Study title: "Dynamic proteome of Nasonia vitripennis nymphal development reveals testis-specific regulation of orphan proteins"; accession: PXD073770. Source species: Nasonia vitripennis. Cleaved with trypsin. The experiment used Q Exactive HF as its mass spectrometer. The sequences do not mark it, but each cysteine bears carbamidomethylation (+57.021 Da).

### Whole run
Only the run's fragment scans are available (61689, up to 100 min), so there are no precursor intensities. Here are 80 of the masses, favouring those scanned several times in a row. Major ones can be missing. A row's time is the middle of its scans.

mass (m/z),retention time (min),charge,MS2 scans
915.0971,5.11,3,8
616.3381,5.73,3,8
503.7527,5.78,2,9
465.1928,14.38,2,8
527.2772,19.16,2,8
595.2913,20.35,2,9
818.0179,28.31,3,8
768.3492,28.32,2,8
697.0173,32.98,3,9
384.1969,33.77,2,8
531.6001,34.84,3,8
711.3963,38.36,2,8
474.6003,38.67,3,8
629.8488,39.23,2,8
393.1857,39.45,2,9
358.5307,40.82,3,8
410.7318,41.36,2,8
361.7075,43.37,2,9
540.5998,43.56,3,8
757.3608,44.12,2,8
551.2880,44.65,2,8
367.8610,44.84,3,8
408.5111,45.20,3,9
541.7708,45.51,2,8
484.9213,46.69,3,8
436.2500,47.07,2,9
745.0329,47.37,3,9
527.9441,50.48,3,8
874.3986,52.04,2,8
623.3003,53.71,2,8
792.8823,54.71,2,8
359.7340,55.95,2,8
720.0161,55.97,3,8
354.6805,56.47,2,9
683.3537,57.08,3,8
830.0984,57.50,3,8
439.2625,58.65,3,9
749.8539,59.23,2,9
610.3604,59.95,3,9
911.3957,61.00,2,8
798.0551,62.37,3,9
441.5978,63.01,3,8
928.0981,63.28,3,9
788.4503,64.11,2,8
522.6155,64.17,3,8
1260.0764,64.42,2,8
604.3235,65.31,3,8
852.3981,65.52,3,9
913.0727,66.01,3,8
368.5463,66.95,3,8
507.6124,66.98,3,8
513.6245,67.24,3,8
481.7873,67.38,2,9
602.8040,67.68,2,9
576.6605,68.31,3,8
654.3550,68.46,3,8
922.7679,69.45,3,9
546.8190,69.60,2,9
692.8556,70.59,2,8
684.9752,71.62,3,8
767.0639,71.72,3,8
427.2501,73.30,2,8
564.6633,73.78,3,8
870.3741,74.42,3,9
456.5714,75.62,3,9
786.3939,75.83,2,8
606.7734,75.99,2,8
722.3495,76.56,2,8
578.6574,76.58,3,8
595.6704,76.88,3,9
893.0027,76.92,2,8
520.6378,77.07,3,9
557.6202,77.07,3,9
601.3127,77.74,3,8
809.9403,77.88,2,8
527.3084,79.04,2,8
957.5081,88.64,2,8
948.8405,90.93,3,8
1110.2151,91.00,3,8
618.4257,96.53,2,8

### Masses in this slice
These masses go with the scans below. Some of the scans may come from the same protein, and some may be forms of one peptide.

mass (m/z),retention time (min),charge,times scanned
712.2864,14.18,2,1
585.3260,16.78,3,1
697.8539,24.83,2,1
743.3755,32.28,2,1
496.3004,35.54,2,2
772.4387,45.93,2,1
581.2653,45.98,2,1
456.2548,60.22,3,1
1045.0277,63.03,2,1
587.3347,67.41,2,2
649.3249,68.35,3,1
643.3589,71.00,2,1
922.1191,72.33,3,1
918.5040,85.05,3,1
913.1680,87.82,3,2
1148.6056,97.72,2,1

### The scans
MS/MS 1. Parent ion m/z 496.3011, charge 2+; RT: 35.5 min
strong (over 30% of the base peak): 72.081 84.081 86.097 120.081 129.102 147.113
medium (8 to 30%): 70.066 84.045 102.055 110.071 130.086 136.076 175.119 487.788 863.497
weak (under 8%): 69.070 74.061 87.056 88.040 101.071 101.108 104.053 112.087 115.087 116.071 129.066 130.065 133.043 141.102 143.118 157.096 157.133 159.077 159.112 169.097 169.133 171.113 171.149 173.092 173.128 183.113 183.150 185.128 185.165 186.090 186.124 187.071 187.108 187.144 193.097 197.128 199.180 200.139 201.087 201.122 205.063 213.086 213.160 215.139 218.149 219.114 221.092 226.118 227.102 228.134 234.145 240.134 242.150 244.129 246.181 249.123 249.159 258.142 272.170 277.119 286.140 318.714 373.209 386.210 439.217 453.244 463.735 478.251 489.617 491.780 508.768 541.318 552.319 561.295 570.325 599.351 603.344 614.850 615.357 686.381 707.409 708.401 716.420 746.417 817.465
Ranking: {"KGVSINFVK": "confident, 99%"}
From: RNA helicase (A0A7M7QEN9)
Assignments:
72.081 → immonium V
84.081 → immonium K-17
86.097 → immonium L/I
87.056 → immonium N
101.108 → a1
120.081 → immonium F
129.102 → y1-18
130.086 → y1-17
147.113 → y1
169.097 → b2-17
186.124 → b2
226.118 → internal GVS-18
244.129 → internal GVS
246.181 → y2
487.788 → p-17(2+)
599.351 → b6
603.344 → y5-17
707.409 → y6
746.417 → b7
863.497 → y8

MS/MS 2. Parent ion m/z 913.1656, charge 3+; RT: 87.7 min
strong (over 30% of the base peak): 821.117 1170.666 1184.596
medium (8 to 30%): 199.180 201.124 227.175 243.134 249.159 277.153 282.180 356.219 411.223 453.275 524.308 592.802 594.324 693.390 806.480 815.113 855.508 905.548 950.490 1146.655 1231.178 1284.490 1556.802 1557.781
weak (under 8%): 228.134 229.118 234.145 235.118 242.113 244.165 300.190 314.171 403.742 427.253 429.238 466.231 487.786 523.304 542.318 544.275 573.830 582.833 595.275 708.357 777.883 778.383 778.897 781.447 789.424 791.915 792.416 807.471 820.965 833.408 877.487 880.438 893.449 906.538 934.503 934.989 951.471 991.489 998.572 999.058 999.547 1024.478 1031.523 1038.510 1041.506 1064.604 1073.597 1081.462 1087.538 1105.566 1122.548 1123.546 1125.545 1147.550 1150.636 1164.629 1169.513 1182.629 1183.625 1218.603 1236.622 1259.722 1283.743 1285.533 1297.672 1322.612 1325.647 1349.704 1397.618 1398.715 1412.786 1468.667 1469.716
Ranking: {"YLPPATQVVLVSATLPHEILEMTSK": "confident, 99%"}
From: RNA helicase (A0A7M7QEN9)
Assignments:
234.145 → y2
249.159 → a2
277.153 → b2
282.180 → internal LVS-18
300.190 → internal LVS
356.219 → internal EIL
411.223 → y7(2+)
466.231 → y4
544.275 → y9(2+)
592.802 → y10(2+)
594.324 → internal PPATQV
595.275 → y5
708.357 → y6
778.897 → y14(2+)
821.117 → y23(3+)
934.503 → y17(2+)
950.490 → y8
1064.604 → b10-18
1087.538 → y9
1182.629 → y22(2+)
1184.596 → y10
1231.178 → y23(2+)
1297.672 → y11
1398.715 → y12
1556.802 → y14

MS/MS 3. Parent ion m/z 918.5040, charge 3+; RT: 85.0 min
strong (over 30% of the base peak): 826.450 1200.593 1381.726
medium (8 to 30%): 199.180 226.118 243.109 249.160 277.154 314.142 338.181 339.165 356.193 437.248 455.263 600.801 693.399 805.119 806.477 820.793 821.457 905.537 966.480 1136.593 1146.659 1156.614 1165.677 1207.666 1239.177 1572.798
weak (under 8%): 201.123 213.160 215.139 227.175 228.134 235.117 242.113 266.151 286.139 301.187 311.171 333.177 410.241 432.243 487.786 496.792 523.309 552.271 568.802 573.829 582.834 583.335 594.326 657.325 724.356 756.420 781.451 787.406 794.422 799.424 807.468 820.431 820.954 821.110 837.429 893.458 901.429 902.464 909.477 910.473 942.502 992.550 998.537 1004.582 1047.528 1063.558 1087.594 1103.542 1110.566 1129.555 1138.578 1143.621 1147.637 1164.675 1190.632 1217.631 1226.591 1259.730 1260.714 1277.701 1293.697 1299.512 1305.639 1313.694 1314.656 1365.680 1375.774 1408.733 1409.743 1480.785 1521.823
Compared with scan 2, the neutral mass is about 16.02 Da heavier. Recurring here: scan 2's b2. Moved by the same mass, divided by the ion's charge: that scan's y6 to 724.356, y9 to 1103.542, y9(2+) to 552.271, y10 to 1200.593, y10(2+) to 600.801.
Ranking: {"YLPPATQVVLVSATLPHEILEM(+15.99)TSK": "probable, 90%"}
From: RNA helicase (A0A7M7QEN9)
Assignments:
249.160 → a2
266.151 → internal PPA
277.154 → b2
356.193 → b3-18
552.271 → y9(2+)
568.802 → y10-64(2+)
594.326 → internal PPATQV
600.801 → y10(2+)
724.356 → y6
826.450 → y23(3+)
837.429 → y7
942.502 → y17(2+)
966.480 → y8
1103.542 → y9
1136.593 → y10-64
1164.675 → b11-17
1165.677 → b11-17 M+1
1190.632 → y22(2+)
1200.593 → y10
1239.177 → y23(2+)
1313.694 → y11
1572.798 → y14
Probably co-isolated: QNLVPQPIFSFYLNR (2+, m/z 918.50): b2 243.109, b4 455.263, y9 1156.614, y11 1381.726, y12 1480.785

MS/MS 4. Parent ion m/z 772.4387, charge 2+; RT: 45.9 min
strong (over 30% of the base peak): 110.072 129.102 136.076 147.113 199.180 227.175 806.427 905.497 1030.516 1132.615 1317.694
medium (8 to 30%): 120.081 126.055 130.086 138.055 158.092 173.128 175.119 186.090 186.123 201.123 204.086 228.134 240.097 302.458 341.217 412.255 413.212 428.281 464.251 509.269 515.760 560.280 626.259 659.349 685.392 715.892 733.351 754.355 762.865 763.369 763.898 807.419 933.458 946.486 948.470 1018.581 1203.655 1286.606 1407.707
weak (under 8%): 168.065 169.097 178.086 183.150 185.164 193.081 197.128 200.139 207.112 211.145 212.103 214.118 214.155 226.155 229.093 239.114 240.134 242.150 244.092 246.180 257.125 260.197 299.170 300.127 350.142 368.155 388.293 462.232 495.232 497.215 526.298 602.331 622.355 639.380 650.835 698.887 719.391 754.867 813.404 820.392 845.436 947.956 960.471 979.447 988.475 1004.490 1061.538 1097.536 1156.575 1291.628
Ranking: {"ILNANLVSSDELKK": "confident, 99%"}
From: Pyruvate dehydrogenase E1 component subunit alpha (A0A7M7TEJ1)
Assignments:
129.102 → y1-18
130.086 → y1-17
147.113 → y1
199.180 → a2
227.175 → b2
299.170 → internal LNA
341.217 → b3
388.293 → y3
412.255 → b4
413.212 → internal LNAN
509.269 → b5-17
526.298 → b5
602.331 → y11(2+)
622.355 → b6-17
639.380 → b6
650.835 → y12-17(2+)
659.349 → y12(2+)
715.892 → y13(2+)
719.391 → y6
806.427 → y7
905.497 → y8
1018.581 → y9
1132.615 → y10
1156.575 → b11
1203.655 → y11
1317.694 → y12

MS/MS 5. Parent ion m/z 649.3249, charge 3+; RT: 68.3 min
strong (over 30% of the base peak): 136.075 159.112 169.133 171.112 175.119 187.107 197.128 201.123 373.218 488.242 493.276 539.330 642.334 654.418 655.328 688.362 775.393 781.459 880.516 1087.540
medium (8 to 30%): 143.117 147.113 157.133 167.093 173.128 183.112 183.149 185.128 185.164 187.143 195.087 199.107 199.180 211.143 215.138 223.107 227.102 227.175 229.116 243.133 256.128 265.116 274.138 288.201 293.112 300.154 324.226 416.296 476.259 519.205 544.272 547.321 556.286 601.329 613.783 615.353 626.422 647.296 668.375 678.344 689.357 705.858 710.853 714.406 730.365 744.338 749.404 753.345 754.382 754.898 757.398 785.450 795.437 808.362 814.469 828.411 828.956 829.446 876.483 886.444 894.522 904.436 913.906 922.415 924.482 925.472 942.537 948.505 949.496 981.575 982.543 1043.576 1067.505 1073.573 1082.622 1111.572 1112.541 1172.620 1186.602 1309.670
Ranking: {"SVSYPTPTYYAHLAAFR at M+2": "confident, 99%"}
From: Uncharacterized protein (100123519, A0A7M7HB81)
Assignments:
136.075 → immonium Y
159.112 → a2
175.119 → y1
187.107 → b2
256.128 → b3-18
274.138 → b3
300.154 → internal TPT
556.286 → y9(2+)
655.328 → y11(2+)
705.858 → y12(2+)
714.406 → y6
754.382 → y13(2+)
785.450 → y7
948.505 → y8
1111.572 → y9
1309.670 → y11

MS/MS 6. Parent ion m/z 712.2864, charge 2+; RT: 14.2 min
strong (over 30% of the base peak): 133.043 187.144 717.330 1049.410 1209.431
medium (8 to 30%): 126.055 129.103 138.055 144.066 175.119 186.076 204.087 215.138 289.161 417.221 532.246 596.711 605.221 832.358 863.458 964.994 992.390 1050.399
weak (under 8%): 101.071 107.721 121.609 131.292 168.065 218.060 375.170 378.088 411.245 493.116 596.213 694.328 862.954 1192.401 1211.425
Ranking: {"TICGCDGQDQGGR": "confident, 99%"}
From: Uncharacterized protein (100123519, A0A7M7HB81)
Assignments:
101.071 → immonium Q
133.043 → immonium C(cam)
175.119 → y1
187.144 → a2
215.138 → b2
218.060 → internal CG
289.161 → y3
375.170 → b3
378.088 → internal CGC
417.221 → y4
493.116 → internal CGCD
532.246 → y5
596.213 → y11-18(2+)
596.711 → y11-17(2+)
605.221 → y11(2+)
717.330 → y7
832.358 → y8
992.390 → y9
1049.410 → y10
1192.401 → y11-17
1209.431 → y11

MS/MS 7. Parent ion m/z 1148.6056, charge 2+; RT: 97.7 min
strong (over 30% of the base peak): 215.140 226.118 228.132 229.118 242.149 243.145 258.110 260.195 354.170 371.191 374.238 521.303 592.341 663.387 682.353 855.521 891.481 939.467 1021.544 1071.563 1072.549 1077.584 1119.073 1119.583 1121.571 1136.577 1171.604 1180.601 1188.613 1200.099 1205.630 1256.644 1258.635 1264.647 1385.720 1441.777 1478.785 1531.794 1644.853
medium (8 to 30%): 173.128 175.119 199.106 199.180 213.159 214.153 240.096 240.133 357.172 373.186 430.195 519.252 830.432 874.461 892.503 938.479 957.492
Ranking: unknown

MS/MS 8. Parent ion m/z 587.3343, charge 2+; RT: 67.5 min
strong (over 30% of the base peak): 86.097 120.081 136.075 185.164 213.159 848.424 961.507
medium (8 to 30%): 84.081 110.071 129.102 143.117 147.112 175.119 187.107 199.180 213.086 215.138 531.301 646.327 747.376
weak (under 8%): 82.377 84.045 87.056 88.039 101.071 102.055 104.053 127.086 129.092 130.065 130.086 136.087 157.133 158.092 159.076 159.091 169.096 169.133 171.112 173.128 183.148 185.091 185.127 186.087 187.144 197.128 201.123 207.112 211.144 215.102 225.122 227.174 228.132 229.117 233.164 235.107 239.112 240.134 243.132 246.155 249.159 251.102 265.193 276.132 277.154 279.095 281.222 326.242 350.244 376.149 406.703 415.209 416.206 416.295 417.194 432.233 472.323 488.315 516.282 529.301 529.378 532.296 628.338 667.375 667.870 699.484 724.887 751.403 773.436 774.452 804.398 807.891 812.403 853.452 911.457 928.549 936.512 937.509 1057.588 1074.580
Ranking: {"VLITTDVWAR": "confident, 99%"}
From: RNA helicase (A0A7M7QEN9)
Assignments:
86.097 → immonium L/I
88.039 → immonium D
158.092 → y1-17
159.091 → immonium W
175.119 → y1
185.164 → a2
187.107 → internal DV-28
187.144 → internal IT-28
197.128 → internal IT-18
199.180 → internal LI-28
213.159 → b2
215.102 → internal DV
215.138 → internal IT
227.174 → internal LI
246.155 → y2
326.242 → b3
415.209 → y3-17
416.206 → y7-17(2+)
417.194 → internal TTDV
432.233 → y3
531.301 → y4
646.327 → y5
747.376 → y6
848.424 → y7
961.507 → y8
1074.580 → y9

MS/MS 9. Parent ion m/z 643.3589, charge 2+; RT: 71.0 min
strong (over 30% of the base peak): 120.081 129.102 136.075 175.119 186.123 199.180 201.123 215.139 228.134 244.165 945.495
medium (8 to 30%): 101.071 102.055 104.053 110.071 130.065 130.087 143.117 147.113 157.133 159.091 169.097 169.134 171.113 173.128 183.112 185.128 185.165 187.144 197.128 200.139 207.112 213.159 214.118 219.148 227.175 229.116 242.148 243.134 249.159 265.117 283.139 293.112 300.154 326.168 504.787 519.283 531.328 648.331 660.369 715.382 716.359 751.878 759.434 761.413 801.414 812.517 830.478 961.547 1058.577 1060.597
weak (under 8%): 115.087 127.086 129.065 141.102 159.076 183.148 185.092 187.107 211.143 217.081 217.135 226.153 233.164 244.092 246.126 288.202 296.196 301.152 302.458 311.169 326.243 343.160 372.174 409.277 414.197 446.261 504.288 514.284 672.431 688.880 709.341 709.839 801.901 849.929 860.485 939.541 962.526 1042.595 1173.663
Ranking: {"GAVIDAVEAATLR": "probable, 90%"}
From: Pyrroline-5-carboxylate reductase (P5CR, A0A7M7QA56)
Assignments:
101.071 → a2
102.055 → immonium E
129.065 → b2
175.119 → y1
200.139 → a3
228.134 → b3
288.202 → y2
531.328 → y5
660.369 → y6
759.434 → y7
830.478 → y8
945.495 → y9
1058.577 → y10

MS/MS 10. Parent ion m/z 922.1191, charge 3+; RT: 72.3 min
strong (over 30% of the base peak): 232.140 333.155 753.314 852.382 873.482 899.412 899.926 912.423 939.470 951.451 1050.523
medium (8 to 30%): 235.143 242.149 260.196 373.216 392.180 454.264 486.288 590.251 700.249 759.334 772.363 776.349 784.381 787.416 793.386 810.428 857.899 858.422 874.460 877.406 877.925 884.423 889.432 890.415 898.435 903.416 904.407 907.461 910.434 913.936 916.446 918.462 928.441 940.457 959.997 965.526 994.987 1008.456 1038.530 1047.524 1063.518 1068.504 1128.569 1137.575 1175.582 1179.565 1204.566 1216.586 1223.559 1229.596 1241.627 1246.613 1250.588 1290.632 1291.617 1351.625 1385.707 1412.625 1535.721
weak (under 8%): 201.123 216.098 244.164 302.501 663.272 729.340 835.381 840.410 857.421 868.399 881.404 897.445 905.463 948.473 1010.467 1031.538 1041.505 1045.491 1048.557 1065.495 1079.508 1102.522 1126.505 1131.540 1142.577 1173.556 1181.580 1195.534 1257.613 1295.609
Ranking: {"NAFSAGDLPIKDPSTAEVVVYNEDGR": "confident, 99%"}
From: Uncharacterized protein (100123519, A0A7M7HB81)
Assignments:
216.098 → internal SAG
232.140 → y2
333.155 → b3
454.264 → internal PIKD
590.251 → y5
663.272 → b7
753.314 → y6
759.334 → b8-17
776.349 → b8
784.381 → b16-18(2+)
793.386 → b16(2+)
852.382 → y7
881.404 → y16-17(2+)
898.435 → b18-18(2+)
907.461 → b18(2+)
916.446 → p-17(3+)
948.473 → b19-17(2+)
951.451 → y8
994.987 → y18(2+)
1050.523 → y9
1128.569 → y21-18(2+)
1137.575 → y21(2+)
1179.565 → y10
1216.586 → y23(2+)
1229.596 → b12
1250.588 → y11
1295.609 → b25(2+)
1351.625 → y12
1535.721 → y14

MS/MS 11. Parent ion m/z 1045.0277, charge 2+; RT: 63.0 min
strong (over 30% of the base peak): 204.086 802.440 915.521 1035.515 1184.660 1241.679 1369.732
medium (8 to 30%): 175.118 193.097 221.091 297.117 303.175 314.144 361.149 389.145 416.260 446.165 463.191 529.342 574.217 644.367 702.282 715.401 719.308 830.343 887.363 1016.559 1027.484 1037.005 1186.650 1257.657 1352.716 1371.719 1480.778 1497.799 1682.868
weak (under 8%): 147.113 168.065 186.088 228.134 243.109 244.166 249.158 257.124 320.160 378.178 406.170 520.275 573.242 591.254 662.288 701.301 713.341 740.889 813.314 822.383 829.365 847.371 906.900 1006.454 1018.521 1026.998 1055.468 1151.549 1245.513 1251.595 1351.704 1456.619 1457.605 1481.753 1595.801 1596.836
Ranking: {"QGGYGQQQGPATLSADLIQR at M+1": "confident, 99%"}
From: Uncharacterized protein (100123519, A0A7M7HB81)
Assignments:
175.118 → y1
186.088 → b2
193.097 → internal GY-28
221.091 → internal GY
243.109 → b3
257.124 → internal QQ
303.175 → y2
314.144 → internal GQQ
378.178 → a4
389.145 → b4-17
406.170 → b4
416.260 → y3
446.165 → b5-17
463.191 → b5
529.342 → y4
573.242 → b6-18
574.217 → b6-17
591.254 → b6
644.367 → y5
701.301 → b7-18
702.282 → b7-17
715.401 → y6
719.308 → b7
740.889 → y14-17(2+)
802.440 → y7
829.365 → b8-18
830.343 → b8-17
847.371 → b8
887.363 → b9-17
915.521 → y8
1016.559 → y9
1035.515 → p-18(2+)
1184.660 → y11
1241.679 → y12
1352.716 → y13-17
1369.732 → y13
1480.778 → y14-17
1497.799 → y14
1682.868 → y16

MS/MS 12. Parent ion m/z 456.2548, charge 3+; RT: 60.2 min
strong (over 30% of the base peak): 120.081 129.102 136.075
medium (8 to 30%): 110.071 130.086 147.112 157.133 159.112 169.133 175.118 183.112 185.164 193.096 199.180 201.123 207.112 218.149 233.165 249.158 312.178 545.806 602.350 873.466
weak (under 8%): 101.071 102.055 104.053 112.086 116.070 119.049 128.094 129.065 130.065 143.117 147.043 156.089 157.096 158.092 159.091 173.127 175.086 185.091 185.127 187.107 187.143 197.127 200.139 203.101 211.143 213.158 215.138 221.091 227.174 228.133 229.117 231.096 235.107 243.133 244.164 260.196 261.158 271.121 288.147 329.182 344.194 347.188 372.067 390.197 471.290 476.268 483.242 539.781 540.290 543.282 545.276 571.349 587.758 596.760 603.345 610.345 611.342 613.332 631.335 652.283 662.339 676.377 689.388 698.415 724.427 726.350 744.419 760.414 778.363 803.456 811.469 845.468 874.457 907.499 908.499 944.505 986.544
Ranking: {"YLMRPVFLEAK": "confident, 99%"}
From: Uncharacterized protein (100123519, A0A7M7HB81)
Assignments:
102.055 → immonium E
104.053 → immonium M
112.086 → immonium R-17
120.081 → immonium F
129.102 → y1-18
130.086 → y1-17
136.075 → immonium Y
147.112 → y1
169.133 → internal PV-28
197.127 → internal PV
200.139 → y2-18
201.123 → y2-17
215.138 → internal LE-28
218.149 → y2
233.165 → internal FL-28
243.133 → internal LE
249.158 → a2
261.158 → internal FL
288.147 → internal MR
329.182 → y3-18
344.194 → internal PVF
347.188 → y3
471.290 → y8-18(2+)
545.806 → y9(2+)
602.350 → y10(2+)
689.388 → y6-17
760.414 → b6
803.456 → y7
907.499 → b7
908.499 → b7 M+1

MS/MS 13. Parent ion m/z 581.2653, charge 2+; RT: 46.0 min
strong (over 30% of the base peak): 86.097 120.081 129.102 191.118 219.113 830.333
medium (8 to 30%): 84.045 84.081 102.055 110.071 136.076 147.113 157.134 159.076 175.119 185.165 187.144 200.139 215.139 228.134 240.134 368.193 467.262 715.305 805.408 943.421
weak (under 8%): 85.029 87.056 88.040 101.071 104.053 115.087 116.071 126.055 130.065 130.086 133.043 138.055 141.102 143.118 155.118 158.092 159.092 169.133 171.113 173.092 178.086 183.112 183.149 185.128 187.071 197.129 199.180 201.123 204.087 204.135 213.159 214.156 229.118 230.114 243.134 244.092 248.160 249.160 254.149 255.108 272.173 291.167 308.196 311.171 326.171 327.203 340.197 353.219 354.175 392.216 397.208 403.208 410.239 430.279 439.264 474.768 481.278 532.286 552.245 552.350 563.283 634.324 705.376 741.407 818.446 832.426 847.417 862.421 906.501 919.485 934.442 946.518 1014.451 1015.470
Ranking: {"FAIDYCTSGK": "confident, 99%"}
From: Pyruvate dehydrogenase E1 component subunit alpha (A0A7M7TEJ1)
Assignments:
84.081 → immonium K-17
86.097 → immonium L/I
88.040 → immonium D
120.081 → immonium F
129.102 → y1-18
130.086 → y1-17
133.043 → immonium C(cam)
136.076 → immonium Y
147.113 → y1
157.134 → internal AI-28
185.128 → internal AI
191.118 → a2
201.123 → internal ID-28
204.135 → y2
219.113 → b2
229.118 → internal ID
291.167 → y3
392.216 → y4
552.245 → y5
715.305 → y6
830.333 → y7
943.421 → y8
1014.451 → y9
Probably co-isolated: EITALAPSTMK (2+, m/z 581.31): b2 243.134, y5 563.283, y6 634.324, y8 818.446, y9 919.485

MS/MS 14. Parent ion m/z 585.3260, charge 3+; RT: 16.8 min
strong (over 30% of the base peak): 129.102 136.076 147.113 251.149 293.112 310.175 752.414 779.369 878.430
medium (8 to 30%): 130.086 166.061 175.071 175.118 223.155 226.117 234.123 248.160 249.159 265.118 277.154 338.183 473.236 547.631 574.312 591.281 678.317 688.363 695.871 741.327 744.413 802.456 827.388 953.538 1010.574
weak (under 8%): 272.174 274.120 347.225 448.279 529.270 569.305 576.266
Ranking: {"LHKLDHGPATHVTVTK": "confident, 99%"}
From: Pyruvate dehydrogenase E1 component subunit alpha (A0A7M7TEJ1)
Assignments:
129.102 → y1-18
130.086 → y1-17
147.113 → y1
223.155 → a2
226.117 → internal GPA
248.160 → y2
251.149 → b2
338.183 → internal THV
347.225 → y3
448.279 → y4
547.631 → y15(3+)
574.312 → y11(2+)
688.363 → y13(2+)
744.413 → b6
752.414 → y14(2+)
953.538 → y9

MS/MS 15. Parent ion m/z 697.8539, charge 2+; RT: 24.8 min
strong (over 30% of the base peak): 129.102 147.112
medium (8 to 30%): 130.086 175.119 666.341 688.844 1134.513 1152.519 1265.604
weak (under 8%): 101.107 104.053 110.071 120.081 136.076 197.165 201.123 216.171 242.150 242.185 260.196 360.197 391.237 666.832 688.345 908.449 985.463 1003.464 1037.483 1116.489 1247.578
Ranking: {"KLDENQTSSMIK at M+1": "confident, 99%"}
From: Uncharacterized protein (100123519, A0A7M7HB81)
Assignments:
101.107 → a1
104.053 → immonium M
129.102 → y1-18
130.086 → y1-17
147.112 → y1
242.185 → b2
260.196 → y2
391.237 → y3
666.341 → y6
688.345 → p-18(2+)
688.844 → p-17(2+)
908.449 → y8
985.463 → b9-18
1003.464 → b9
1037.483 → y9
1116.489 → b10-18
1134.513 → b10
1152.519 → y10
1247.578 → b11
1265.604 → y11

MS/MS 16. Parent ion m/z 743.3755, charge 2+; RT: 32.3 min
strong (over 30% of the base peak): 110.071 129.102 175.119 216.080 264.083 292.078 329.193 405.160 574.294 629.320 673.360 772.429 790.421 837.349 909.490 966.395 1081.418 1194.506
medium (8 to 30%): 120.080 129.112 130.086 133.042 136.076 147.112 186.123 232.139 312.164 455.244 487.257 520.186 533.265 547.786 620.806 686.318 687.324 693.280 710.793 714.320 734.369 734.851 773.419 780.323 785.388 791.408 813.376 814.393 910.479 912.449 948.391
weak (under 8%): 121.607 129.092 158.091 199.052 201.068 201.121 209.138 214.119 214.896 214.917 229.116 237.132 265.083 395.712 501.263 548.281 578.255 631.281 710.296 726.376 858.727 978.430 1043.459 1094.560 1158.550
Ranking: {"LDYGQHVVSGTPGR": "confident, 99%"}
From: RNA helicase (A0A7M7QEN9)
Assignments:
110.071 → immonium H
129.112 → immonium R
136.076 → immonium Y
158.091 → y1-17
175.119 → y1
201.121 → a2
209.138 → internal HV-28
229.116 → b2
232.139 → y2
237.132 → internal HV
312.164 → y3-17
329.193 → y3
455.244 → y9(2+)
487.257 → y5
547.786 → y11(2+)
574.294 → y6
620.806 → y12-17(2+)
629.320 → y12(2+)
673.360 → y7
686.318 → a6
714.320 → b6
734.369 → p-18(2+)
734.851 → p-17(2+)
772.429 → y8
785.388 → a7
813.376 → b7
909.490 → y9
912.449 → b8
1094.560 → y11

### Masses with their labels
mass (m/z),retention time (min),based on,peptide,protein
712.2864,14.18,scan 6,TICGCDGQDQGGR,Uncharacterized protein (A0A7M7HB81)
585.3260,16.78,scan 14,LHKLDHGPATHVTVTK,Pyruvate dehydrogenase E1 component subunit alpha (A0A7M7TEJ1)
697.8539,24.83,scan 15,KLDENQTSSMIK at M+1,Uncharacterized protein (A0A7M7HB81)
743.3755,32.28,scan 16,LDYGQHVVSGTPGR,RNA helicase (A0A7M7QEN9)
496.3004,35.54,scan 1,KGVSINFVK,RNA helicase (A0A7M7QEN9)
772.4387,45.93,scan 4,ILNANLVSSDELKK,Pyruvate dehydrogenase E1 component subunit alpha (A0A7M7TEJ1)
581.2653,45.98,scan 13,FAIDYCTSGK,Pyruvate dehydrogenase E1 component subunit alpha (A0A7M7TEJ1)
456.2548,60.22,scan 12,YLMRPVFLEAK,Uncharacterized protein (A0A7M7HB81)
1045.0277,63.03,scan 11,QGGYGQQQGPATLSADLIQR at M+1,Uncharacterized protein (A0A7M7HB81)
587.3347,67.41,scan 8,VLITTDVWAR,RNA helicase (A0A7M7QEN9)
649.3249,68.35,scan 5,SVSYPTPTYYAHLAAFR at M+2,Uncharacterized protein (A0A7M7HB81)
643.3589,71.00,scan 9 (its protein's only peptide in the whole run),GAVIDAVEAATLR,P5CR (rests on one peptide)
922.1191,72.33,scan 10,NAFSAGDLPIKDPSTAEVVVYNEDGR,Uncharacterized protein (A0A7M7HB81)
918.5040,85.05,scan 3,YLPPATQVVLVSATLPHEILEM(+15.99)TSK,RNA helicase (A0A7M7QEN9)
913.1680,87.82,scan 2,YLPPATQVVLVSATLPHEILEMTSK,RNA helicase (A0A7M7QEN9)
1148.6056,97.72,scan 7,unknown,-

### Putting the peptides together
- Scans 1, 2, 3, 8 and 16: 4 peptides of RNA helicase (A0A7M7QEN9). These scans cover residues 147-160, 201-225, 324-333 and 368-376 of its 405 residues.
- Scans 4, 13 and 14: 3 peptides of Pyruvate dehydrogenase E1 component subunit alpha (A0A7M7TEJ1). These scans cover residues 108-123, 333-342 and 389-402 of its 462 residues.
- Scans 5, 6, 10, 11, 12 and 15: 6 peptides of Uncharacterized protein (100123519, A0A7M7HB81). These scans cover residues 261-271, 287-312, 424-436, 448-467, 565-576 and 1006-1022 of its 1060 residues.